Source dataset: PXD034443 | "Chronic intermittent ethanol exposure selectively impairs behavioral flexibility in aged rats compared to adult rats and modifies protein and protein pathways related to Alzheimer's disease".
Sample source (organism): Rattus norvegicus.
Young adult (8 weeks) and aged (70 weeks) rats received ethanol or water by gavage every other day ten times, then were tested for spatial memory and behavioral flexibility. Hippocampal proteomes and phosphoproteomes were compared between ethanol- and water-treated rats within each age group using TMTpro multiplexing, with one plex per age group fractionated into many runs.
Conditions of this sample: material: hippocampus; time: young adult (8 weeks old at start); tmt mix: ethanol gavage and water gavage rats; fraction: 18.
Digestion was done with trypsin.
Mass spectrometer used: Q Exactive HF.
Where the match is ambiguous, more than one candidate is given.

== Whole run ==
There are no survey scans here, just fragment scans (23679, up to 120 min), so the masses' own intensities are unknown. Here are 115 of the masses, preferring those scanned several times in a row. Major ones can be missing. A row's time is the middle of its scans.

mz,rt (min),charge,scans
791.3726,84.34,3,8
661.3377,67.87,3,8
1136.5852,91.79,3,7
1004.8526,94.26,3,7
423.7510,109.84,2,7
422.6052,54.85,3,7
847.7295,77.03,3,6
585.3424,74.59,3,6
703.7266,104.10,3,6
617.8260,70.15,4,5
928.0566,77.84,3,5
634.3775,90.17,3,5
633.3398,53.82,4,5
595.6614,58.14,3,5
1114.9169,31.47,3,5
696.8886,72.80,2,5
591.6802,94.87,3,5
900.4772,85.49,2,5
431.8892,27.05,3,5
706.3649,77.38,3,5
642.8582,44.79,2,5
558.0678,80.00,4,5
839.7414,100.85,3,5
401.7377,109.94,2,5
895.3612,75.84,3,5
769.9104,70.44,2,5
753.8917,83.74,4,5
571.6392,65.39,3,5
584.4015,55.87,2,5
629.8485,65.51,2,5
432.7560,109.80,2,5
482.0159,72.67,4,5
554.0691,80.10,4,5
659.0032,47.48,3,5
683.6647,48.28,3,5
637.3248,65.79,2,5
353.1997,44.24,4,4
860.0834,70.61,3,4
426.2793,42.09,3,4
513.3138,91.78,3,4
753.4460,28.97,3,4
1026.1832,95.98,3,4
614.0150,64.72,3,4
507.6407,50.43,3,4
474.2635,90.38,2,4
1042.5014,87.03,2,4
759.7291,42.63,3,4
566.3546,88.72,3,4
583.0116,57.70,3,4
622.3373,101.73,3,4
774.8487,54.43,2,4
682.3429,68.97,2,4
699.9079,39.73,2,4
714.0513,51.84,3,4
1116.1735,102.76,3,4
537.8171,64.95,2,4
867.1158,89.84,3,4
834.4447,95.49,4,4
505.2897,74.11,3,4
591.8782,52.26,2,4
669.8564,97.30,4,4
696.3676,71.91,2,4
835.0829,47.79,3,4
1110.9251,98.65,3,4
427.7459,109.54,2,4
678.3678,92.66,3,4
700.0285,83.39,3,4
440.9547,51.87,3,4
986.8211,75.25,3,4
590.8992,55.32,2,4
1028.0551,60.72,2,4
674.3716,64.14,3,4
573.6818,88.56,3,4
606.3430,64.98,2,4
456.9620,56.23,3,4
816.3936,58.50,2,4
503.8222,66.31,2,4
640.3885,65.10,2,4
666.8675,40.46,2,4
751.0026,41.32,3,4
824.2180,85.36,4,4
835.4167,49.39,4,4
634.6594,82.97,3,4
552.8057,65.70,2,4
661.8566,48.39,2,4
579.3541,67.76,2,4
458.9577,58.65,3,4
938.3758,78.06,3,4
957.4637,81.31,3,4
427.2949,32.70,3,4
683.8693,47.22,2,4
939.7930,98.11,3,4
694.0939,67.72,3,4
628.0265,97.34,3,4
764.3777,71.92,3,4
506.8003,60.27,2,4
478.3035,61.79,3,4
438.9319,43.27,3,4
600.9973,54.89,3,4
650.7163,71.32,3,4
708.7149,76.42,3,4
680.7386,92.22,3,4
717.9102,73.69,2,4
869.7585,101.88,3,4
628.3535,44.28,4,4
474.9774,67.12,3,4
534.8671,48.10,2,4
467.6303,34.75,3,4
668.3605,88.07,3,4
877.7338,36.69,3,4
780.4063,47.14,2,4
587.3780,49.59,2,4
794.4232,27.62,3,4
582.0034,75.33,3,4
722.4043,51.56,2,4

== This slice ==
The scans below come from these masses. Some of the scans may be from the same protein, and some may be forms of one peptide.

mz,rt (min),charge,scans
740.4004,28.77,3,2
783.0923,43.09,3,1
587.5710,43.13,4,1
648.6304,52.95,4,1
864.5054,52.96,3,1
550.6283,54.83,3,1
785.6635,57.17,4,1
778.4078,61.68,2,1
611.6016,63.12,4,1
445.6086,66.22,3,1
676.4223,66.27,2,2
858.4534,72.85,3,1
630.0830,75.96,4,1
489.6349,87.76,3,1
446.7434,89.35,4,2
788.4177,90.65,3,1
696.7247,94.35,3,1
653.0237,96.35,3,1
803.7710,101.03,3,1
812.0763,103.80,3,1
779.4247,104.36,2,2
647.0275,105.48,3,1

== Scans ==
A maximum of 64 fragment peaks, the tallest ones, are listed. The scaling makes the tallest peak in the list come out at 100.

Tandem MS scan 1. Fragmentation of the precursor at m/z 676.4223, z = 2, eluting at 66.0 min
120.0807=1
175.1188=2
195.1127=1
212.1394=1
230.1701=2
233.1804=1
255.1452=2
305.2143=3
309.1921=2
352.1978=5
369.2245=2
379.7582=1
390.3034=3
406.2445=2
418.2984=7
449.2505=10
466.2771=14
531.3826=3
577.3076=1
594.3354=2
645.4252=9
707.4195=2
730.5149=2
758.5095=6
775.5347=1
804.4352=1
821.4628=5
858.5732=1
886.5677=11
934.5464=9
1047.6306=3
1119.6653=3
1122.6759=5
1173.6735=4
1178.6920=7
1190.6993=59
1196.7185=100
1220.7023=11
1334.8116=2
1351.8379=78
Peak identities: {"precursor": 1351.8379, "y4": 466.2771, "b5": 886.5677, "y4-NH3": 449.2505, "b3": 645.4252, "y8": 934.5464, "b1": 418.2984, "b4": 758.5095, "y3-NH3": 352.1978, "y7": 821.4628, "a1": 390.3034, "b2": 531.3826, "cleaved tag": 305.2143, "y6": 707.4195, "y2-NH3": 255.1452, "y5": 594.3354, "a4": 730.5149, "y3": 369.2245, "y1": 175.1188, "a5": 858.5732, "y7-NH3": 804.4352, "y5-NH3": 577.3076}
Interpretation: [+304.2071]-LLNIQPPPR
Confidence: 99%
From: NADH dehydrogenase [ubiquinone] iron-sulfur protein 2, mitochondrial (Ndufs2, Q641Y2)

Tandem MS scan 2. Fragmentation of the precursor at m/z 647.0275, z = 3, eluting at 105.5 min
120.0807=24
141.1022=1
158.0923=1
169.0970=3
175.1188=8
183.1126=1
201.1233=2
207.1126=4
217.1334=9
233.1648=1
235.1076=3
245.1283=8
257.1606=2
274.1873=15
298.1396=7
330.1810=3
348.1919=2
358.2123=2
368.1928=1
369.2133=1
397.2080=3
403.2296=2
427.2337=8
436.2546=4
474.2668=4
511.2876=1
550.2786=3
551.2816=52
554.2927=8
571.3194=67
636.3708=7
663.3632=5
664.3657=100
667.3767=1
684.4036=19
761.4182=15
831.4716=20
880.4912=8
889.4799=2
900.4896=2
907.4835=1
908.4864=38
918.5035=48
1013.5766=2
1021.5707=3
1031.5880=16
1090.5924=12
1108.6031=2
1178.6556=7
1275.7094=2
Peak identities: {"b3": 664.3657, "y5": 571.3194, "b2": 551.2816, "y8": 918.5035, "b5": 908.4864, "Imm-F": 120.0807, "y7": 831.4716, "y6": 684.4036, "y9": 1031.5880, "y2": 274.1873, "b4": 761.4182, "b7-H2O": 1090.5924, "int PF-CO": 217.1334, "y5-NH3": 554.2927, "int PF": 245.1283, "y1": 175.1188, "a5": 880.4912, "int PAE": 298.1396, "y10": 1178.6556, "a3": 636.3708, "y4": 474.2668, "b1": 436.2546, "int SF-CO": 207.1126, "int PAEV": 397.2080, "int FLS-H2O": 330.1810, "int PA": 169.0970, "int SF": 235.1076, "b6": 1021.5707, "b7": 1108.6031, "y11": 1275.7094, "int IPF": 358.2123, "int LS": 201.1233, "y8-H2O": 900.4896, "y9-H2O": 1013.5766, "y2-NH3": 257.1606, "y3": 403.2296, "int FLS": 348.1919, "y6-NH3": 667.3767, "int PA-CO": 141.1022, "y1-NH3": 158.0923, "int LS-H2O": 183.1126}
Interpretation: [+304.2071]-MDIPFLSFLPAEVR
Confidence: 99%
From: NADH dehydrogenase [ubiquinone] 1 alpha subcomplex subunit 13 (Yjefn3, A0ABK0LD16)

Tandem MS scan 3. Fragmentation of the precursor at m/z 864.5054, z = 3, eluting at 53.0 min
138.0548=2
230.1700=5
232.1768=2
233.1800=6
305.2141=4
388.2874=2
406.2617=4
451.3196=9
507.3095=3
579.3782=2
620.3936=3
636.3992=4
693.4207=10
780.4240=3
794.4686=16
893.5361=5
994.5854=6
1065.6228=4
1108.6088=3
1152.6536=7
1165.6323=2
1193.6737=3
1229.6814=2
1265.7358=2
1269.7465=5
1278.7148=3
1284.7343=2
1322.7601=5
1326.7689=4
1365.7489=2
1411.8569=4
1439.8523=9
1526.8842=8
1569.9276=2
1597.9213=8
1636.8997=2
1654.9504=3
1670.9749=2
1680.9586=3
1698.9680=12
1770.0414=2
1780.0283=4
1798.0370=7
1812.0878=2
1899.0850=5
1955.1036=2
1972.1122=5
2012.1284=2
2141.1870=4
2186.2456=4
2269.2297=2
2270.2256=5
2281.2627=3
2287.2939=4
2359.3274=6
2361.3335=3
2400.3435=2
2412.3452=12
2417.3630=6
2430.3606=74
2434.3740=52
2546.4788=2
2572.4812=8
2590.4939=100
Peak identities: {"y5": 794.4686, "b11": 1698.9680, "y4": 693.4207, "y1": 451.3196, "b8": 1439.8523, "b9": 1526.8842, "b10": 1597.9213, "b12": 1798.0370, "y9": 1152.6536, "y7": 994.5854, "y14": 1972.1122, "y11": 1322.7601, "b6": 1269.7465, "b13": 1899.0850, "y6": 893.5361, "b7": 1326.7689, "cleaved tag": 305.2141, "y8": 1065.6228, "b16": 2141.1870, "b1": 406.2617, "y16": 2186.2456, "y3": 636.3992, "b12-H2O": 1780.0283, "a8": 1411.8569, "b3": 620.3936, "b11-H2O": 1680.9586, "b2": 507.3095, "b4": 780.4240, "y13": 1812.0878, "a12": 1770.0414, "a11": 1670.9749, "y2": 579.3782, "a10": 1569.9276, "y10": 1265.7358}
Interpretation: [+304.2071]-TTIC[+57.0215]GK[+304.2071]GLSATVTGGQK[+304.2071]
Confidence: 99%
From: Myelin proteolipid protein (Plp1, P60203)

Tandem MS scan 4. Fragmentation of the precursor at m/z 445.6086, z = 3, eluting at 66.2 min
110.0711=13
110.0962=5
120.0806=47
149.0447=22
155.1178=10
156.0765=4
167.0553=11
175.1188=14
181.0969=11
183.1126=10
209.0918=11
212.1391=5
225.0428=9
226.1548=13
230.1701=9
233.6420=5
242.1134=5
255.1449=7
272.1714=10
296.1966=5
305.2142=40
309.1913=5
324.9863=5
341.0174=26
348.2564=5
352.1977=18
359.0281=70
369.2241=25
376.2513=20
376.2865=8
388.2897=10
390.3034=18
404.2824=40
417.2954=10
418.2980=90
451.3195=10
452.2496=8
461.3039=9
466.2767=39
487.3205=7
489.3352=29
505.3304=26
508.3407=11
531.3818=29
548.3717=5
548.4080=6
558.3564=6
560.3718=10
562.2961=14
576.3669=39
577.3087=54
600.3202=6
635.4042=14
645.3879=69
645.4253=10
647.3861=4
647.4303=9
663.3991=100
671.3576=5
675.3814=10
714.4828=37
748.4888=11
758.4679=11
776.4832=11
Against scan 1, this peptide measures about 17.03 Da lighter. The peaks in common include scan 1's b1, b2, b3, y1, y3 and y4. Moved by the same mass: that scan's y5 to 577.3087.
Peak identities: {"b1": 418.2980, "y5": 577.3087, "cleaved tag": 305.2142, "y4": 466.2767, "b2": 531.3818, "y3": 369.2241, "a1": 390.3034, "y3-NH3": 352.1977, "y1": 175.1188, "b3": 645.4253, "y2": 272.1714, "int LNIQ[-17.0265]": 452.2496, "y2-NH3": 255.1449, "y4²⁺": 233.6420}
Interpretation: [+304.2071]-LLNIQ[-17.0265]PPPR
Confidence: 70%
Runners-up: [+304.2071]-LLN[-17.0265]IQPPPR (prob. 5%)
The fragments leave the site open.
From: NADH dehydrogenase [ubiquinone] iron-sulfur protein 2, mitochondrial (Ndufs2, Q641Y2), if the peptide is right

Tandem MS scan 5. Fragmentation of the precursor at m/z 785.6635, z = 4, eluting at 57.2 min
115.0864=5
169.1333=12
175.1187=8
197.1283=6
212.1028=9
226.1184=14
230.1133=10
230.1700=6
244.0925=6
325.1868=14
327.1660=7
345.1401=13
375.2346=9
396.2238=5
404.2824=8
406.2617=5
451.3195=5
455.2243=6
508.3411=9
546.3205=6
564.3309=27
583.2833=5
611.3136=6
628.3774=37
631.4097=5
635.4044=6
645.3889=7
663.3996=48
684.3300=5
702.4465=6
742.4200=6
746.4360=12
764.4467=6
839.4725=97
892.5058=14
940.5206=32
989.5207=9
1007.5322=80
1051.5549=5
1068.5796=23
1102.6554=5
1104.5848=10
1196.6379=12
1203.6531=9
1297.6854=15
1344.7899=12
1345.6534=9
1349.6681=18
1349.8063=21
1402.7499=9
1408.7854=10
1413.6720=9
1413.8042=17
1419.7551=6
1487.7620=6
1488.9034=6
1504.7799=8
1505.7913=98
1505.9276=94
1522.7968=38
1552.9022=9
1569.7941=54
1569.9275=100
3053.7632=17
Peak identities: {"y8": 839.4725, "b7": 1007.5322, "b4": 663.3996, "y14": 1522.7968, "y6": 628.3774, "y9": 940.5206, "b3": 564.3309, "y10": 1068.5796, "y12": 1297.6854, "b6": 892.5058, "int PVQ": 325.1868, "int QP": 226.1184, "int TQD": 345.1401, "y11": 1196.6379, "int PV-CO": 169.1333, "b5-H2O": 746.4360, "b8": 1104.5848, "int TQ": 230.1133, "b9": 1203.6531, "b11": 1402.7499, "y3": 375.2346, "b7-H2O": 989.5207, "int PN": 212.1028, "y1": 175.1187, "y14-H2O": 1504.7799, "int PQT": 327.1660, "b4-H2O": 645.3889, "int PVQASQ": 611.3136, "int PV": 197.1283, "int QD": 244.0925, "b3-H2O": 546.3205, "b5": 764.4467, "y7": 742.4200, "a4": 635.4044, "int QPQT": 455.2243, "int PQTQQ": 583.2833, "int PVQA": 396.2238, "int PQTQQT": 684.3300, "b1": 406.2617, "y10-NH3": 1051.5549}
Interpretation: [+304.2071]-TGTVTQDPVQASQPQTQQTPNPGVSLR
Confidence: 99%
From: Katanin p80 WD40 repeat-containing subunit B1 (Katnb1, A0A0G2JX20)

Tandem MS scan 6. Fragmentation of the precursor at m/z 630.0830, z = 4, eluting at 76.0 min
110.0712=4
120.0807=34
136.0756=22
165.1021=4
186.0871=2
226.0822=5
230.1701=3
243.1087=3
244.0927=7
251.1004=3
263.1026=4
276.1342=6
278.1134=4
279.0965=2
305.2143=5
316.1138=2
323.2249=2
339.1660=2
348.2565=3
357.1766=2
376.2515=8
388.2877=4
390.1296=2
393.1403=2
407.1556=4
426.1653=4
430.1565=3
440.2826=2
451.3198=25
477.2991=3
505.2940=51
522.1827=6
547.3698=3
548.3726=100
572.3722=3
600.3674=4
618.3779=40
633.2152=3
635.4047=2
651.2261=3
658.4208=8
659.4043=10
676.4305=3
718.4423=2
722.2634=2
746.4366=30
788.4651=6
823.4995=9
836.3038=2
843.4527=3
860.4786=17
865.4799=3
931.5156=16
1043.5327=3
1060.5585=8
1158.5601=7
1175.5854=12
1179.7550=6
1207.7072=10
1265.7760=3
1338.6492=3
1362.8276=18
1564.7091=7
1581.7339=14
Peak identities: {"y2": 548.3726, "b2": 505.2940, "b3": 618.3779, "Imm-F": 120.0807, "b4": 746.4366, "y1": 451.3198, "Imm-Y": 136.0756, "b5": 860.4786, "b6": 931.5156, "b11": 1581.7339, "b8": 1175.5854, "y3-NH3": 659.4043, "y4": 823.4995, "y3-H2O": 658.4208, "b7": 1060.5585, "b1": 376.2515, "int NE": 244.0927, "b8-NH3": 1158.5601, "b11-NH3": 1564.7091, "int FQ": 276.1342, "int EDYN": 522.1827, "cleaved tag": 305.2143, "int NE-H2O": 226.0822, "int YNE": 407.1556, "int YN": 278.1134, "b3-H2O": 600.3674, "b7-NH3": 1043.5327, "y3": 676.4305, "int DY-CO": 251.1004, "b5-NH3": 843.4527, "a1": 348.2565, "int QN": 243.1087, "b9": 1338.6492, "int NAED": 430.1565, "a2": 477.2991, "int DYN": 393.1403, "int NA": 186.0871, "int AED": 316.1138, "int NEI": 357.1766, "int DY": 279.0965, "int NEI-H2O": 339.1660, "a4": 718.4423}
Interpretation: [+304.2071]-AEIQNAEDYNEIFQPK[+304.2071]
Confidence: 99%
From: Katanin p80 WD40 repeat-containing subunit B1 (Katnb1, A0A0G2JX20)

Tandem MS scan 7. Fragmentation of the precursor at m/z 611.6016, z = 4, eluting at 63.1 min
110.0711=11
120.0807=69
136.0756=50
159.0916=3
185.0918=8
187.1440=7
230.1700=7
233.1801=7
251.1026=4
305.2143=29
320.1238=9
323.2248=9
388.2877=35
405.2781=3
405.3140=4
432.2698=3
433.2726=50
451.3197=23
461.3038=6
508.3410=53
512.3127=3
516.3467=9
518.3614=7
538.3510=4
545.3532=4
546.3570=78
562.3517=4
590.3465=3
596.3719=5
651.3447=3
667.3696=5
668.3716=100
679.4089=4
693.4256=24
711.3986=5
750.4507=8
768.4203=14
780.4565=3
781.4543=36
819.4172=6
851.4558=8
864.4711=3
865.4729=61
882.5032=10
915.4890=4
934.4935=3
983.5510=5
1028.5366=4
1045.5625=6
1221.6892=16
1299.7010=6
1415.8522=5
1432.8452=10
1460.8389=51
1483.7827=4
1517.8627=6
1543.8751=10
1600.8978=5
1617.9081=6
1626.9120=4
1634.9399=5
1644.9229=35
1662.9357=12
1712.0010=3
Peak identities: {"y3": 668.3716, "b2": 546.3570, "Imm-F": 120.0807, "b5": 865.4729, "y2": 508.3410, "b7": 1460.8389, "b1": 433.2726, "Imm-Y": 136.0756, "y4": 781.4543, "b9-H2O": 1644.9229, "cleaved tag": 305.2143, "b3": 693.4256, "y1": 451.3197, "int GDYK[+304.2071]": 768.4203, "b9": 1662.9357, "a7": 1432.8452, "b8-H2O": 1543.8751, "y5": 882.5032, "int FGD": 320.1238, "b4": 750.4507, "a2": 518.3614, "y6": 983.5510, "y7": 1415.8522, "int YK[+304.2071]": 596.3719, "int DYK[+304.2071]": 711.3986, "a9": 1634.9399, "b6": 1028.5366, "a1": 405.2781, "y3-NH3": 651.3447}
Interpretation: [+304.2071]-QIFGDYK[+304.2071]TTIC[+57.0215]GK[+304.2071]
Confidence: 99%
From: Myelin proteolipid protein (Plp1, P60203)

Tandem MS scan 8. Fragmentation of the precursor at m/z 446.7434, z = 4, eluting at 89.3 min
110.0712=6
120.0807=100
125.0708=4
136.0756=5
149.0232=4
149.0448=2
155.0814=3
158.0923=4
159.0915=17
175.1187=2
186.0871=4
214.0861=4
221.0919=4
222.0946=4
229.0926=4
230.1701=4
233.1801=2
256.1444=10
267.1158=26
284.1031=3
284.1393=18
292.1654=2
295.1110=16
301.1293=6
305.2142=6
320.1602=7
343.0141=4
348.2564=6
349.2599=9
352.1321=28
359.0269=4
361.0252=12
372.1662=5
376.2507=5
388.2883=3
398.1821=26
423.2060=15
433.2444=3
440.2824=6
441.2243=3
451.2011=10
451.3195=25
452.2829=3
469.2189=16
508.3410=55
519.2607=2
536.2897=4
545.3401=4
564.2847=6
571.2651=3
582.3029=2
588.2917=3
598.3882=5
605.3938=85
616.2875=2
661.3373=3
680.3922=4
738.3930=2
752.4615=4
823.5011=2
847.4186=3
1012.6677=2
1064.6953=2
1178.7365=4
Peak identities: {"Imm-F": 120.0807, "y3": 605.3938, "y2": 508.3410, "b3": 352.1321, "a2": 267.1158, "int PWN": 398.1821, "y1": 451.3195, "int PW": 284.1393, "Imm-W": 159.0915, "int PWNA": 469.2189, "b2": 295.1110, "a4": 423.2060, "int PW-CO": 256.1444, "b4": 451.2011, "int YGV": 320.1602, "int WN": 301.1293, "cleaved tag": 305.2142, "b5": 564.2847, "int WNA": 372.1662, "Imm-Y": 136.0756, "y4": 752.4615, "a5": 536.2897, "int YG": 221.0919, "int NA-CO": 158.0923, "int NA": 186.0871, "b7": 847.4186, "b6": 661.3373, "int YGVL": 433.2444, "int PG": 155.0814, "y5": 823.5011, "int PWNAF": 616.2875}
Interpretation: MYGVLPWNAFPGK[+304.2071]
Confidence: 99%
From: Myelin proteolipid protein (Plp1, P60203)

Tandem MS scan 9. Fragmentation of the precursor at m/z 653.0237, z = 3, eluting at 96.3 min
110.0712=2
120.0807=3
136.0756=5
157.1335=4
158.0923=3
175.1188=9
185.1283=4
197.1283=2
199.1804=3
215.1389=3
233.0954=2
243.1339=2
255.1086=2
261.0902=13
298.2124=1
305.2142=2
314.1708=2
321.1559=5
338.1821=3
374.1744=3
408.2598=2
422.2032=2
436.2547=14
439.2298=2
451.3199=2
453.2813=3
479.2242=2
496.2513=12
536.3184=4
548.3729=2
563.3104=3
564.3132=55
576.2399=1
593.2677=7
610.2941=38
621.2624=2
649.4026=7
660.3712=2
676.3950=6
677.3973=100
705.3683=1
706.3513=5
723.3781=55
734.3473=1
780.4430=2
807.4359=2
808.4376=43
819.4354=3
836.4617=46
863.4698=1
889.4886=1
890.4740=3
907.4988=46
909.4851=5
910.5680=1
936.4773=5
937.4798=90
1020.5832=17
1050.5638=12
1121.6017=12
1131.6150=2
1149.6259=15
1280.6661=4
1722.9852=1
Peak identities: {"b3": 677.3973, "b5": 937.4798, "b2": 564.3132, "y6": 723.3781, "y8": 907.4988, "y7": 836.4617, "b4": 808.4376, "y5": 610.2941, "y9": 1020.5832, "y10": 1149.6259, "b1": 436.2547, "int ME": 261.0902, "b7": 1121.6017, "b6": 1050.5638, "y4": 496.2513, "y1": 175.1188, "a3": 649.4026, "y5-NH3": 593.2677, "y2-NH3": 321.1559, "a5": 909.4851, "y6-NH3": 706.3513, "Imm-Y": 136.0756, "int LA-CO": 157.1335, "int LA": 185.1283, "a2": 536.3184, "y11": 1280.6661, "y7-NH3": 819.4354, "y8-NH3": 890.4740, "int EL-CO": 215.1389, "int LME": 374.1744, "y2": 338.1821, "y1-NH3": 158.0923, "a4": 780.4430, "y10-H2O": 1131.6150, "int EL": 243.1339, "y4-NH3": 479.2242, "y3": 439.2298, "a1": 408.2598, "b3-NH3": 660.3712, "cleaved tag": 305.2142, "int ME-CO": 233.0954, "int ELA": 314.1708, "y3-NH3": 422.2032, "y8-H2O": 889.4886, "y6-H2O": 705.3683, "int LAI": 298.2124}
Interpretation: [+304.2071]-MQLMELAILNGTYR
Confidence: 99%
From: KH domain-containing RNA-binding protein QKI (Qki, Q91XU1)

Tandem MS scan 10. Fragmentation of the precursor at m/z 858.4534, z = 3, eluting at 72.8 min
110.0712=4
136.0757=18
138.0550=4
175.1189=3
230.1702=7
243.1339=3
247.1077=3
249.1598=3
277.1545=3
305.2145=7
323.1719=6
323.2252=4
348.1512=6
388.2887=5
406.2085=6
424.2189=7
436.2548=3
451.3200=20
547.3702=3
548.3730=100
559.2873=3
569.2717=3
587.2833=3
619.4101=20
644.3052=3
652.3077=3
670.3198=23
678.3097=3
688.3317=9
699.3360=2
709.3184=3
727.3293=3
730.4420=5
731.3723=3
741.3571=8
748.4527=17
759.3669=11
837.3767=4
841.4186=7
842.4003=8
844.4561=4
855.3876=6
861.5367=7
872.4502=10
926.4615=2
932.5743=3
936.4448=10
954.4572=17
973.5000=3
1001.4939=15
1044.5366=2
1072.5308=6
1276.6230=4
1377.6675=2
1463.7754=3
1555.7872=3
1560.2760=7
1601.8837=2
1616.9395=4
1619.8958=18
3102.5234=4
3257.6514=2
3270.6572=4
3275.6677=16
Peak identities: {"y2": 548.3730, "y3": 619.4101, "y1": 451.3200, "Imm-Y": 136.0757, "y13": 1619.8958, "y4": 748.4527, "b8": 954.4572, "b8-H2O": 936.4448, "y5": 861.5367, "int PPGAT": 424.2189, "cleaved tag": 305.2145, "int PPGA": 323.1719, "b7": 855.3876, "y4-H2O": 730.4420, "b7-H2O": 837.3767, "b12": 1276.6230, "int PPGATY": 587.2833, "b6-H2O": 709.3184, "y6": 932.5743, "int IE": 243.1339, "b6": 727.3293, "a2": 249.1598, "b2": 277.1545, "a8": 926.4615, "a6": 699.3360, "b13": 1377.6675, "y13-H2O": 1601.8837}
Interpretation: LYTEGYQVPPGATYTAIEAPK[+304.2071]
Confidence: 99%
From: NADH dehydrogenase [ubiquinone] iron-sulfur protein 2, mitochondrial (Ndufs2, Q641Y2)

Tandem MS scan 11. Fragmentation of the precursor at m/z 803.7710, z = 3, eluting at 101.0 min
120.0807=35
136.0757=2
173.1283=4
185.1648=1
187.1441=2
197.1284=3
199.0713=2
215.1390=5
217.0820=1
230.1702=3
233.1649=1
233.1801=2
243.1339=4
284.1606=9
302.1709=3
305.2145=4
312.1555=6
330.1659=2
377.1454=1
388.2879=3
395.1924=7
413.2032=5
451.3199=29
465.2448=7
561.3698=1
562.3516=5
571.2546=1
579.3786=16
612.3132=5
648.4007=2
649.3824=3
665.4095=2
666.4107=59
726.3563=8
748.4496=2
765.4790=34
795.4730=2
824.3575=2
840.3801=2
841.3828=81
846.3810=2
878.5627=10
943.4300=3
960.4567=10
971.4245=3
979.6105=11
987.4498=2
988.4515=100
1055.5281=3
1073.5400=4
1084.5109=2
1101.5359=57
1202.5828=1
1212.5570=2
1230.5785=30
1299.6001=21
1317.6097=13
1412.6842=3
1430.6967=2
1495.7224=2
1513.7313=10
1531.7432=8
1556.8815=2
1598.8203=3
Peak identities: {"b5": 988.4515, "b4": 841.3828, "y3": 666.4107, "b6": 1101.5359, "Imm-F": 120.0807, "y4": 765.4790, "b7": 1230.5785, "y1": 451.3199, "b8-H2O": 1299.6001, "y2": 579.3786, "b8": 1317.6097, "y6": 979.6105, "b10-H2O": 1513.7313, "a5": 960.4567, "y5": 878.5627, "int SLT-H2O": 284.1606, "b10": 1531.7432, "b3": 726.3563, "b1": 465.2448, "int IES-H2O": 312.1555, "y2-NH3": 562.3516, "int LT": 215.1390, "b2": 612.3132, "a6": 1073.5400, "int IE": 243.1339, "cleaved tag": 305.2145, "y3-NH3": 649.3824, "b5-NH3": 971.4245, "b9-H2O": 1412.6842, "int SLT": 302.1709, "int LT-H2O": 197.1284, "int LT-CO": 187.1441, "int ES-H2O": 199.0713, "b6-NH3": 1084.5109, "y4-NH3": 748.4496, "y3-H2O": 648.4007, "int IES": 330.1659, "b4-NH3": 824.3575, "b7-H2O": 1212.5570, "b9": 1430.6967, "a7": 1202.5828, "y2-H2O": 561.3698, "int ES": 217.0820, "int FND": 377.1454}
Interpretation: [+304.2071]-C[+57.0215]FNDFIESLTLVSQK[+304.2071]
Confidence: 99%
From: Large neutral amino acids transporter small subunit 2 (Slc7a8, Q9WVR6)

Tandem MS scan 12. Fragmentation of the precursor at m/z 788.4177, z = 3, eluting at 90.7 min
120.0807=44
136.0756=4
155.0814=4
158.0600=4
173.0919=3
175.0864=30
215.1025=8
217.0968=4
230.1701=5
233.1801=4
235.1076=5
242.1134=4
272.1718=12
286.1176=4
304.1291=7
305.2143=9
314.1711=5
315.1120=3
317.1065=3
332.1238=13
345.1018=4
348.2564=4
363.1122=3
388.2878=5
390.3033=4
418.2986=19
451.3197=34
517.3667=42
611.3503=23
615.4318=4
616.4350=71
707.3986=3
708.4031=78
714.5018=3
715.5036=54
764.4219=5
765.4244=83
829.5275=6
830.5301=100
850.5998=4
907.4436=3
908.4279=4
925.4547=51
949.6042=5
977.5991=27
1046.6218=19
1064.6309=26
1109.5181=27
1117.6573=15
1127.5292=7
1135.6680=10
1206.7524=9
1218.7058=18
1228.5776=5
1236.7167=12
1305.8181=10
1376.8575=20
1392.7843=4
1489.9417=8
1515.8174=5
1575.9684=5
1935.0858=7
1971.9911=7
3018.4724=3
Peak identities: {"b5": 830.5301, "y4": 765.4244, "y3": 708.4031, "b3": 616.4350, "b4": 715.5036, "y5": 925.4547, "Imm-F": 120.0807, "b2": 517.3667, "y1": 451.3197, "b6": 977.5991, "b7": 1064.6309, "y2": 611.3503, "b7-H2O": 1046.6218, "b1": 418.2986, "b9-H2O": 1218.7058, "b8-H2O": 1117.6573, "b9": 1236.7167, "b8": 1135.6680, "cleaved tag": 305.2143, "int VD": 215.1025, "int TW[+15.9949]": 304.1291, "y6": 1127.5292, "y7": 1228.5776, "a6": 949.6042, "int FS": 235.1076, "int VVD": 314.1711, "a1": 390.3033, "int TW[+15.9949]-H2O": 286.1176, "int FS-H2O": 217.0968, "int GP": 155.0814, "y5-NH3": 908.4279, "int C[+57.0215]GP": 315.1120, "int W[+15.9949]C[+57.0215]": 363.1122, "int AT": 173.0919}
Interpretation: [+304.2071]-LVVVDFSATW[+15.9949]C[+57.0215]GPC[+57.0215]K[+304.2071]
Confidence: 90%
From: Thioredoxin (Txn, P11232)

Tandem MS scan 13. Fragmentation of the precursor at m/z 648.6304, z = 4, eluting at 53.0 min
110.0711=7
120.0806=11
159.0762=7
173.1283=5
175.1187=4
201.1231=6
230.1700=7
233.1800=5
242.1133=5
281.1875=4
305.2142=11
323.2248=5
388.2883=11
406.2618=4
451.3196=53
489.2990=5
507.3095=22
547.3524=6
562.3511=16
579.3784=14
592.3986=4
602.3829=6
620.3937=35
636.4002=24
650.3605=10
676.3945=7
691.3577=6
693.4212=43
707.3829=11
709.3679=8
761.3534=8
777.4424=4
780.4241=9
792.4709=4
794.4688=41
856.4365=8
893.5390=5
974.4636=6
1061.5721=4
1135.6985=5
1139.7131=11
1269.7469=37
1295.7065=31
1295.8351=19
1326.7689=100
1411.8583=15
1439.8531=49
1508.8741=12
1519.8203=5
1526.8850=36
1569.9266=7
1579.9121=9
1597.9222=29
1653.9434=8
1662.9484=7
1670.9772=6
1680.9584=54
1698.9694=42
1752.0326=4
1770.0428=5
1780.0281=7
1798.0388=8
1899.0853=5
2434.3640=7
The same neutral mass as scan 3, in a different charge state and at about the same time. Shared peaks include that scan's b12, b13, y1, y2, y3, y4, y5 and y6.
Peak identities: {"b7": 1326.7689, "b11-H2O": 1680.9584, "y1": 451.3196, "b8": 1439.8531, "y4": 693.4212, "b11": 1698.9694, "y5": 794.4688, "b6": 1269.7469, "b9": 1526.8850, "b3": 620.3937, "b10": 1597.9222, "y3": 636.4002, "b2": 507.3095, "y2-NH3": 562.3511, "a8": 1411.8583, "y2": 579.3784, "b9-H2O": 1508.8741, "cleaved tag": 305.2142, "int C[+57.0215]GK[+304.2071]G": 707.3829, "int C[+57.0215]GK[+304.2071]": 650.3605, "b4": 780.4241, "b10-H2O": 1579.9121, "b12": 1798.0388, "b12-H2O": 1780.0281, "a10": 1569.9266, "int SA": 159.0762, "y4-NH3": 676.3945, "int GK[+304.2071]G": 547.3524, "a11": 1670.9772, "int LS": 201.1231, "b3-H2O": 602.3829, "b2-H2O": 489.2990, "y6": 893.5390, "int LS-CO": 173.1283, "b13": 1899.0853, "a12": 1770.0428, "b1": 406.2618, "a3": 592.3986, "y5-NH3": 777.4424}
Interpretation: [+304.2071]-TTIC[+57.0215]GK[+304.2071]GLSATVTGGQK[+304.2071]
Confidence: 99%
From: Myelin proteolipid protein (Plp1, P60203)

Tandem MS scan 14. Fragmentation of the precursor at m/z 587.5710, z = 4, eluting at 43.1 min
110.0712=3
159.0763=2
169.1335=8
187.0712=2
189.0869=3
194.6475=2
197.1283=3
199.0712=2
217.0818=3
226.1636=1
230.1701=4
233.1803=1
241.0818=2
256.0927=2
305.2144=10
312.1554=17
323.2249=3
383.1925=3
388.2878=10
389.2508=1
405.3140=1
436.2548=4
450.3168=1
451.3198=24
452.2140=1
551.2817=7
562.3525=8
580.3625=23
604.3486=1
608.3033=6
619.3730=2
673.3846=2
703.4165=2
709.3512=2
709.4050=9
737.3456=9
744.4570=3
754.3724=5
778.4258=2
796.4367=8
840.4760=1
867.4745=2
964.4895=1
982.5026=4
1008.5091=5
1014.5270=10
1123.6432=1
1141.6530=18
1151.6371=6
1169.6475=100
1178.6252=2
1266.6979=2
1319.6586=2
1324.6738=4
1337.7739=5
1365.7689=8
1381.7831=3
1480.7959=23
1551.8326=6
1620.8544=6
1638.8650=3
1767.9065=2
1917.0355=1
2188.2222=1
Peak identities: {"b5": 1169.6475, "y1": 451.3198, "b8": 1480.7959, "y2": 580.3625, "a5": 1141.6530, "int PVD": 312.1554, "cleaved tag": 305.2144, "y3": 709.4050, "b4": 737.3456, "int PV-CO": 169.1335, "y2-H2O": 562.3525, "y4": 796.4367, "b7": 1365.7689, "b2": 551.2817, "b9": 1551.8326, "b10-H2O": 1620.8544, "b5-H2O": 1151.6371, "b3": 608.3033, "a7": 1337.7739, "b1": 436.2548, "y6": 982.5026, "b10": 1638.8650, "int PVDA": 383.1925, "int SE": 217.0818, "int PV": 197.1283, "int SE-CO": 189.0869, "int K[+304.2071]PVD": 744.4570, "y5": 867.4745, "int GE": 187.0712, "int AS": 159.0763, "a4": 709.3512, "y8": 1178.6252, "y4-H2O": 778.4258, "b11": 1767.9065, "int GEK[+304.2071]": 619.3730, "int SE-H2O": 199.0712, "b6": 1266.6979, "y6-H2O": 964.4895, "y1²⁺": 226.1636}
Interpretation: [+304.2071]-MDGEK[+304.2071]PVDASEEK[+304.2071]
Confidence: 99%
From: threonine--tRNA ligase (Tars1, A0A0G2K9V6)

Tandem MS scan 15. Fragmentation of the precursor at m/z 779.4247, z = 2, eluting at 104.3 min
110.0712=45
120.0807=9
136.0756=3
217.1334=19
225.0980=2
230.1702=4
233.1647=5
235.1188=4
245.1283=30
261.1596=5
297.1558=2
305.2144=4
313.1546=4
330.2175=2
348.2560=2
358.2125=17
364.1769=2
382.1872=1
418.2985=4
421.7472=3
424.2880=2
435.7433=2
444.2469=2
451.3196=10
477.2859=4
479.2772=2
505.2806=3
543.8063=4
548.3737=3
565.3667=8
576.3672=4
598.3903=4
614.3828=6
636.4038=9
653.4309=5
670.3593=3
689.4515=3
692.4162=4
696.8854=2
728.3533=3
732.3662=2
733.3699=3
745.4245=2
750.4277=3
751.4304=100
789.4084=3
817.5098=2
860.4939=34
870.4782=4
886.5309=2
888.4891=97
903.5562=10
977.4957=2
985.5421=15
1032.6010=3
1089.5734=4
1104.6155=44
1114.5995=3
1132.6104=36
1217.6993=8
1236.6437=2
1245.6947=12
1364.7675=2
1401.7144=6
Peak identities: {"b4": 751.4304, "b5": 888.4891, "Imm-H": 110.0712, "a7": 1104.6155, "b7": 1132.6104, "a5": 860.4939, "int PF": 245.1283, "int PF-CO": 217.1334, "int PFL": 358.2125, "b6": 985.5421, "b8": 1245.6947, "Imm-F": 120.0807, "b3": 636.4038, "b2": 565.3667, "a8": 1217.6993, "int FL-CO": 233.1647, "int FL": 261.1596, "b5-H2O": 870.4782, "int HP": 235.1188, "y2": 313.1546, "cleaved tag": 305.2144, "y5": 670.3593, "b7-H2O": 1114.5995, "int PFLF": 505.2806, "b5-H2O²⁺": 435.7433, "a1": 424.2880, "b9²⁺": 696.8854, "int HPF": 382.1872}
Interpretation: [+304.2071]-FLADHPFLFF
Confidence: 99%
From: Serpin B6 (Serpinb6a, A0ABK0LM84)

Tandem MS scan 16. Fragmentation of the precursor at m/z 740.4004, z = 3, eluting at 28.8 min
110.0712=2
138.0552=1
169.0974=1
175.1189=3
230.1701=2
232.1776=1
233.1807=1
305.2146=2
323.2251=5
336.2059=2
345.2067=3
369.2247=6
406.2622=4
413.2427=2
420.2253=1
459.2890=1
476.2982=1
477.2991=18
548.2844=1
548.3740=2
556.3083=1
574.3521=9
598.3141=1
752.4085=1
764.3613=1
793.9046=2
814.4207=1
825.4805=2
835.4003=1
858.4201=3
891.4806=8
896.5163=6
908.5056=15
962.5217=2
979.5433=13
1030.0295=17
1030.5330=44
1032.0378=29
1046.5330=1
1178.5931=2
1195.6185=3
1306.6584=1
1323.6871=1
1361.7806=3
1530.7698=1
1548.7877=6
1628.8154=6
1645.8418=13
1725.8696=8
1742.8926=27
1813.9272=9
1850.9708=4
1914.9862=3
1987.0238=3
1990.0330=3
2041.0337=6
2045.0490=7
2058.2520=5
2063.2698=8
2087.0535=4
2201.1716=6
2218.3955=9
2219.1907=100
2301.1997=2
Peak identities: {"precursor": 2219.1907, "y18": 1742.8926, "b2": 477.2991, "y9": 908.5056, "y17": 1645.8418, "y10": 979.5433, "b3": 574.3521, "y19": 1813.9272, "y9-NH3": 891.4806, "y18-NH3": 1725.8696, "y17-NH3": 1628.8154, "b7": 896.5163, "y3": 369.2247, "y16": 1548.7877, "b17": 1850.9708, "b1": 406.2622, "y12": 1195.6185, "y1": 175.1189, "y12-NH3": 1178.5931, "cleaved tag": 305.2146, "b6": 825.4805, "y10-NH3": 962.5217, "y16-H2O": 1530.7698, "int PPPGAQ": 548.2844, "y12²⁺": 598.3141, "b2-H2O": 459.2890, "int PPPGA": 420.2253, "y13-NH3": 1306.6584, "y17-H2O²⁺": 814.4207, "y13": 1323.6871}
Interpretation: [+304.2071]-TAPPPGAQSEAPAGSARPPR
Confidence: 99%
From: Polyadenylate-binding protein-interacting protein 1 (Paip1, A0A0G2JVP5)

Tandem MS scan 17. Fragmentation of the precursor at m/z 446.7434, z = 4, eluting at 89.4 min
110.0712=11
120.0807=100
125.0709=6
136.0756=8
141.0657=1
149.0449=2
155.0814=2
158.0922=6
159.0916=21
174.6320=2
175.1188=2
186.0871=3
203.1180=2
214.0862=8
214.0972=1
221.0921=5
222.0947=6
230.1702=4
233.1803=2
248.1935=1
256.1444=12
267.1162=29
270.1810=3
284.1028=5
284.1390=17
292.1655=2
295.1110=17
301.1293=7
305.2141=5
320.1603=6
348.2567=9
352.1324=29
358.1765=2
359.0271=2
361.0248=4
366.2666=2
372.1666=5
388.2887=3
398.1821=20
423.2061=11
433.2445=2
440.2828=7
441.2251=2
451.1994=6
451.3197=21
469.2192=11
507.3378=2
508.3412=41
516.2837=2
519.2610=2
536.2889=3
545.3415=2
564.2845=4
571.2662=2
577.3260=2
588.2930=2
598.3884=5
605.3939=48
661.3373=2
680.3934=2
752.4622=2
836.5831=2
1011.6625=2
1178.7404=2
Same precursor as scan 8 and at about the same time. Shared peaks include that scan's b3, b4, b5, b6, y1, y2, y3 and y4.
Peak identities: {"Imm-F": 120.0807, "y3": 605.3939, "y2": 508.3412, "a2": 267.1162, "b3": 352.1324, "y1": 451.3197, "Imm-W": 159.0916, "int PWN": 398.1821, "int PW": 284.1390, "b2": 295.1110, "int PW-CO": 256.1444, "int PWNA": 469.2192, "a4": 423.2061, "Imm-Y": 136.0756, "int WN": 301.1293, "int NA-CO": 158.0922, "b4": 451.1994, "int YGV": 320.1603, "cleaved tag": 305.2141, "int YG": 221.0921, "int WNA": 372.1666, "b5": 564.2845, "int NA": 186.0871, "int GVL": 270.1810, "a5": 536.2889, "int PG": 155.0814, "int YGVL": 433.2445, "y4": 752.4622, "b6": 661.3373}
Interpretation: MYGVLPWNAFPGK[+304.2071]
Confidence: 99%
From: Myelin proteolipid protein (Plp1, P60203)

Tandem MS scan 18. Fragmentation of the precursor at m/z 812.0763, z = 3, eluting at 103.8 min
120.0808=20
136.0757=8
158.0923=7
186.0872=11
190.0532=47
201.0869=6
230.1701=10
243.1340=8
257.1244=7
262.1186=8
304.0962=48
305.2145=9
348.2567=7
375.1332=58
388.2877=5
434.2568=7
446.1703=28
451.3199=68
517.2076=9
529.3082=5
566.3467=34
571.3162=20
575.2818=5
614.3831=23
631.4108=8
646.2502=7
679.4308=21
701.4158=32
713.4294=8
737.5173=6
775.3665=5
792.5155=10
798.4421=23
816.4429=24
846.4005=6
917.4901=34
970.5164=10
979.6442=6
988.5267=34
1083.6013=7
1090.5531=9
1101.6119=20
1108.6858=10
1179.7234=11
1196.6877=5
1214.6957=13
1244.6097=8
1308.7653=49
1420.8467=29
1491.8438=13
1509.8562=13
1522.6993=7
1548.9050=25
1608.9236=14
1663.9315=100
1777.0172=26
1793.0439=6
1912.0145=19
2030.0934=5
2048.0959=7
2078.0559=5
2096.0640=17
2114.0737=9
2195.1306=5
Peak identities: {"y1": 451.3199, "b3": 375.1332, "b2": 304.0962, "b1": 190.0532, "y5": 917.4901, "y6": 988.5267, "y3": 701.4158, "b4": 446.1703, "y4": 816.4429, "y2": 614.3831, "Imm-F": 120.0808, "y7": 1101.6119, "y8": 1214.6957, "int NA": 186.0872, "y6-H2O": 970.5164, "b5": 517.2076, "cleaved tag": 305.2145, "Imm-Y": 136.0757, "int FN": 262.1186, "y7-H2O": 1083.6013, "int NA-CO": 158.0923, "int NAA": 257.1244, "b6": 646.2502, "int AE": 201.0869, "y8-H2O": 1196.6877}
Interpretation: [+42.0106]-M[+15.9949]NAAAEAEFNILLATDSYK[+304.2071]
Confidence: 99%
From: Nicotinamide phosphoribosyltransferase (Nampt, Q80Z29)

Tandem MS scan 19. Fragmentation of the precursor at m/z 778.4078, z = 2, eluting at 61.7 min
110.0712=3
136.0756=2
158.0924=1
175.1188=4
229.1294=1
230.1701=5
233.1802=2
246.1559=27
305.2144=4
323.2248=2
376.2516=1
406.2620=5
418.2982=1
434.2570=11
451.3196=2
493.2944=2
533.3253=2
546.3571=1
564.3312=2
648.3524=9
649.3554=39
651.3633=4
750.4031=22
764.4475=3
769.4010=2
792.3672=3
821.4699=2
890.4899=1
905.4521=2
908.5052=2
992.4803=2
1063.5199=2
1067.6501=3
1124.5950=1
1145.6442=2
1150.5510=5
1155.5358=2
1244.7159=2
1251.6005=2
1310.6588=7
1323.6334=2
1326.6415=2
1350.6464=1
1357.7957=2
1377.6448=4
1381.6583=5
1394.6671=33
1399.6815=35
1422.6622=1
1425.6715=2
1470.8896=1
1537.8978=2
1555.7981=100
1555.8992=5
Peak identities: {"precursor": 1555.7981, "y2": 246.1559, "b11": 1310.6588, "b1": 406.2620, "y12": 1150.5510, "y1": 175.1188, "b4": 651.3633, "cleaved tag": 305.2144, "y8": 792.3672, "b5": 764.4475, "precursor-H2O²⁺": 769.4010, "b7": 908.5052, "y9": 905.4521, "y10": 992.4803, "b3": 564.3312, "y11": 1063.5199, "b6": 821.4699, "b2": 493.2944, "b7-H2O": 890.4899, "y2-NH3": 229.1294, "b9": 1124.5950, "y1-NH3": 158.0924}
Interpretation: [+304.2071]-TSASIGSLCADAR
Confidence: 99%
From: Myelin proteolipid protein (Plp1, P60203)

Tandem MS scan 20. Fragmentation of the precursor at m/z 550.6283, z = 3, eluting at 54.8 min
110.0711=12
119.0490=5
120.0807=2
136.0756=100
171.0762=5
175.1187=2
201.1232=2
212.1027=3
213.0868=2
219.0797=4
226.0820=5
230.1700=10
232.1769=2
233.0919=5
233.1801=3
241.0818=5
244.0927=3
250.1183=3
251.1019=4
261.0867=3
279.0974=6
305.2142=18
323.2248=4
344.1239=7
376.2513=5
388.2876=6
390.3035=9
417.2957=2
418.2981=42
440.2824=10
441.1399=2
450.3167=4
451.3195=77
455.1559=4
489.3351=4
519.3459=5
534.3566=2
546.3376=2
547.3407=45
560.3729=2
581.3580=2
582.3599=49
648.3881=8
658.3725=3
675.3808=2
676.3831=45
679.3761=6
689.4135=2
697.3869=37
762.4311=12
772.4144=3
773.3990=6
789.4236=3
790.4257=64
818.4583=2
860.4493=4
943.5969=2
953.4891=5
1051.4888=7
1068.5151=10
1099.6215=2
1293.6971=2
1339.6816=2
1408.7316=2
Peak identities: {"Imm-Y": 136.0756, "y1": 451.3195, "b4": 790.4257, "y2": 582.3599, "b3": 676.3831, "b2": 547.3407, "b1": 418.2981, "y3": 697.3869, "cleaved tag": 305.2142, "a4": 762.4311, "b6": 1068.5151, "a1": 390.3035, "a3": 648.3881, "b6-NH3": 1051.4888, "int YD": 279.0974, "y3-H2O": 679.3761, "b4-NH3": 773.3990, "a2": 519.3459, "b5": 953.4891, "int EN-H2O": 226.0820, "y4": 860.4493, "int YD-CO": 251.1019, "b4-H2O": 772.4144, "b3-H2O": 658.3725, "int EN": 244.0927}
Interpretation: [+304.2071]-LEENYDMK[+304.2071]
Confidence: 99%
From: Serpin B6 (Serpinb6a, A0ABK0LM84)

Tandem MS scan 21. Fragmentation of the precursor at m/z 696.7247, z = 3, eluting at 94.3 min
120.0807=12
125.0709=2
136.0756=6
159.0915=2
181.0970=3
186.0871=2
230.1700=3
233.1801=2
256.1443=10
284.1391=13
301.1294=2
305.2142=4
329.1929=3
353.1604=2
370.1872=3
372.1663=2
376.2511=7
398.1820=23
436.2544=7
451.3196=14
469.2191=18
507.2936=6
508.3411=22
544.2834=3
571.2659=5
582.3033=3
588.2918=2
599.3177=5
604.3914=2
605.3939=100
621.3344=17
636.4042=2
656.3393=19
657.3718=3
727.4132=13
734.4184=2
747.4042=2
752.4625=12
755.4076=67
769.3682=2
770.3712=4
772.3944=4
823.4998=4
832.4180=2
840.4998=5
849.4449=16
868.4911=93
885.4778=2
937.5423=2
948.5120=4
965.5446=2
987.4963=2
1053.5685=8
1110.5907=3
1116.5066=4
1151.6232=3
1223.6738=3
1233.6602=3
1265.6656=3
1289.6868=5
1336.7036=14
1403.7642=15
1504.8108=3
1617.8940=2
Against scan 8, the neutral mass is about 304.21 Da heavier. The peaks in common include scan 8's y1, y2, y3, y4 and y5. Shifted by that mass: that scan's b2 to 599.3177, b3 to 656.3393, b4 to 755.4076, b5 to 868.4911, b6 to 965.5446.
Peak identities: {"y3": 605.3939, "b5": 868.4911, "b4": 755.4076, "int PWN": 398.1820, "y2": 508.3411, "b3": 656.3393, "int PWNA": 469.2191, "y1": 451.3196, "b9": 1336.7036, "int PW": 284.1391, "a4": 727.4132, "y4": 752.4625, "Imm-F": 120.0807, "int PW-CO": 256.1443, "b1": 436.2544, "Imm-Y": 136.0756, "a5": 840.4998, "b2": 599.3177, "y5": 823.4998, "cleaved tag": 305.2142, "b8": 1265.6656, "b7": 1151.6232, "Imm-W": 159.0915, "int NA": 186.0871, "int WN": 301.1294, "int WNA": 372.1663, "y6": 937.5423, "b6": 965.5446}
Interpretation: [+304.2071]-MYGVLPWNAFPGK[+304.2071]
Confidence: 99%
From: Myelin proteolipid protein (Plp1, P60203)

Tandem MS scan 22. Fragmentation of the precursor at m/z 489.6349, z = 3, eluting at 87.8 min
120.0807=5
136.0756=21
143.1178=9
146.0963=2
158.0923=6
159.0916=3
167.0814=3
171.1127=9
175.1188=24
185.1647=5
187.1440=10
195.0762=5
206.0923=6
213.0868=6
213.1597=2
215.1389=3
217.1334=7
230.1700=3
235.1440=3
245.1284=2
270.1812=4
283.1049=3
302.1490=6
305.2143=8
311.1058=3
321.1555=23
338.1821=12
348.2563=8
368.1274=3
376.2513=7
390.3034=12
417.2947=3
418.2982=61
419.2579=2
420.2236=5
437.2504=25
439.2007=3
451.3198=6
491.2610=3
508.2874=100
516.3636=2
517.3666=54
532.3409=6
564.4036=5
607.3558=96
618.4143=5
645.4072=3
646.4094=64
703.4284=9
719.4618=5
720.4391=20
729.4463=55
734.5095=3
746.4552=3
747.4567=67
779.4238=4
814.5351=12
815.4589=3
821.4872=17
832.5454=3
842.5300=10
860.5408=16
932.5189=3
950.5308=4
Peak identities: {"y4": 508.2874, "y5": 607.3558, "b4": 747.4567, "b3": 646.4094, "b1": 418.2982, "b4-H2O": 729.4463, "b2": 517.3666, "y3": 437.2504, "y1": 175.1188, "y2-NH3": 321.1555, "Imm-Y": 136.0756, "y6": 720.4391, "y7": 821.4872, "b5": 860.5408, "y2": 338.1821, "a1": 390.3034, "b5-H2O": 842.5300, "int TL-CO": 187.1440, "int VA": 171.1127, "int VA-CO": 143.1178, "cleaved tag": 305.2143, "y1-NH3": 158.0923, "a3": 618.4143, "a4": 719.4618, "int LV-CO": 185.1647, "y3-NH3": 420.2236, "y8": 950.5308, "int VAV": 270.1812, "int TL": 215.1389, "y4-NH3": 491.2610, "a5": 832.5454, "y8-H2O": 932.5189, "int LV": 213.1597}
Interpretation: [+304.2071]-LVETLVAVYR
Confidence: 99%
From: Alsin (Als2, P0C5Y8)

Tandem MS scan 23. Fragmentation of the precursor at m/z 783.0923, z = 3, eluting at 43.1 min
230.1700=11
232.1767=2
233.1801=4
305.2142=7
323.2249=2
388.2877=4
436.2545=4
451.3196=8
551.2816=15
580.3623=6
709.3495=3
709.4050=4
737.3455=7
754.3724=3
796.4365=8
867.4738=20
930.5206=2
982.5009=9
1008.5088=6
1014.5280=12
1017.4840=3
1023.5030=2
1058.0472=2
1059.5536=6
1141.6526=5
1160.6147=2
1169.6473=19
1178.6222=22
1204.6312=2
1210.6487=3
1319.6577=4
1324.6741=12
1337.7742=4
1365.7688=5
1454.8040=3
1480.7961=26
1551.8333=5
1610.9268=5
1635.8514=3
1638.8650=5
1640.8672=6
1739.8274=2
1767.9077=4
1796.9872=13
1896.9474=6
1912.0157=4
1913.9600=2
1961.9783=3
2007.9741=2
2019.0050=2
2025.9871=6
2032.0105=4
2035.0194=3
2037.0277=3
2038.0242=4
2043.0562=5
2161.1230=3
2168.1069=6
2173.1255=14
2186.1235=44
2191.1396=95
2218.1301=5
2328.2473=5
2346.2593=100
Same neutral mass as scan 14, in a different charge state and at about the same time. The peaks in common include that scan's b11, y1, y2, y3, y4, y5, y6 and y8.
Peak identities: {"b8": 1480.7961, "y8": 1178.6222, "y5": 867.4738, "b5": 1169.6473, "b2": 551.2816, "y11": 1796.9872, "y6": 982.5009, "y1": 451.3196, "y4": 796.4365, "b4": 737.3455, "cleaved tag": 305.2142, "b12": 1896.9474, "y2": 580.3623, "y9": 1610.9268, "a5": 1141.6526, "b9": 1551.8333, "b7": 1365.7688, "b10": 1638.8650, "b1": 436.2545, "b11": 1767.9077, "y3": 709.4050, "a7": 1337.7742, "y12": 1912.0157, "a4": 709.3495, "y8-H2O": 1160.6147}
Interpretation: [+304.2071]-MDGEK[+304.2071]PVDASEEK[+304.2071]
Confidence: 99%
From: threonine--tRNA ligase (Tars1, A0A0G2K9V6)

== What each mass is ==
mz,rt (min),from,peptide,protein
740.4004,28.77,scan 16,[+304.2071]-TAPPPGAQSEAPAGSARPPR,Paip1
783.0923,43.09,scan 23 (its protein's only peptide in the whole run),[+304.2071]-MDGEK[+304.2071]PVDASEEK[+304.2071],Tars1 (rests on one peptide)
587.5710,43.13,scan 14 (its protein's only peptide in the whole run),[+304.2071]-MDGEK[+304.2071]PVDASEEK[+304.2071],Tars1 (rests on one peptide)
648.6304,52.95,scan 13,[+304.2071]-TTIC[+57.0215]GK[+304.2071]GLSATVTGGQK[+304.2071],Plp1
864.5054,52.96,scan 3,[+304.2071]-TTIC[+57.0215]GK[+304.2071]GLSATVTGGQK[+304.2071],Plp1
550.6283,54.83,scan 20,[+304.2071]-LEENYDMK[+304.2071],Serpinb6a
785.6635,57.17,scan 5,[+304.2071]-TGTVTQDPVQASQPQTQQTPNPGVSLR,Katnb1
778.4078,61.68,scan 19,[+304.2071]-TSASIGSLCADAR,Plp1
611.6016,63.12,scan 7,[+304.2071]-QIFGDYK[+304.2071]TTIC[+57.0215]GK[+304.2071],Plp1
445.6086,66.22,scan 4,[+304.2071]-LLNIQ[-17.0265]PPPR (uncertain),"Ndufs2, if the peptide is right"
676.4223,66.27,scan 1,[+304.2071]-LLNIQPPPR,Ndufs2
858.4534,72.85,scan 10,LYTEGYQVPPGATYTAIEAPK[+304.2071],Ndufs2
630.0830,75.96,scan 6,[+304.2071]-AEIQNAEDYNEIFQPK[+304.2071],Katnb1
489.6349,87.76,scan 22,[+304.2071]-LVETLVAVYR,Als2
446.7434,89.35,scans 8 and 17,MYGVLPWNAFPGK[+304.2071],Plp1
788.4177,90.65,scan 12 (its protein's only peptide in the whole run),[+304.2071]-LVVVDFSATW[+15.9949]C[+57.0215]GPC[+57.0215]K[+304.2071],Txn (rests on one peptide)
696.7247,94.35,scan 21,[+304.2071]-MYGVLPWNAFPGK[+304.2071],Plp1
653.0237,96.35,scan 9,[+304.2071]-MQLMELAILNGTYR,Qki
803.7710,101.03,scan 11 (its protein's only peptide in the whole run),[+304.2071]-C[+57.0215]FNDFIESLTLVSQK[+304.2071],Slc7a8 (rests on one peptide)
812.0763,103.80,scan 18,[+42.0106]-M[+15.9949]NAAAEAEFNILLATDSYK[+304.2071],Nampt
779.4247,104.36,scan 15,[+304.2071]-FLADHPFLFF,Serpinb6a
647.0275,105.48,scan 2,[+304.2071]-MDIPFLSFLPAEVR,Yjefn3

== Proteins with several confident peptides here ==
- Scans 1 and 10: 2 peptides of NADH dehydrogenase [ubiquinone] iron-sulfur protein 2, mitochondrial (Ndufs2, Q641Y2). These scans cover residues 158-166 and 384-404 of its 463 residues. Scan 4 may belong here too.
- Scans 3, 7, 8, 13, 17, 19 and 21: 4 peptides of Myelin proteolipid protein (Plp1, P60203). These scans cover residues 99-122 and 193-218 of its 277 residues.
- Scans 5 and 6: 2 peptides of Katanin p80 WD40 repeat-containing subunit B1 (Katnb1, A0A0G2JX20). These scans cover residues 308-334 and 374-389 of its 659 residues.
- Scans 15 and 20: 2 peptides of Serpin B6 (Serpinb6a, A0ABK0LM84). These scans cover residues 342-349 and 416-425 of its 443 residues.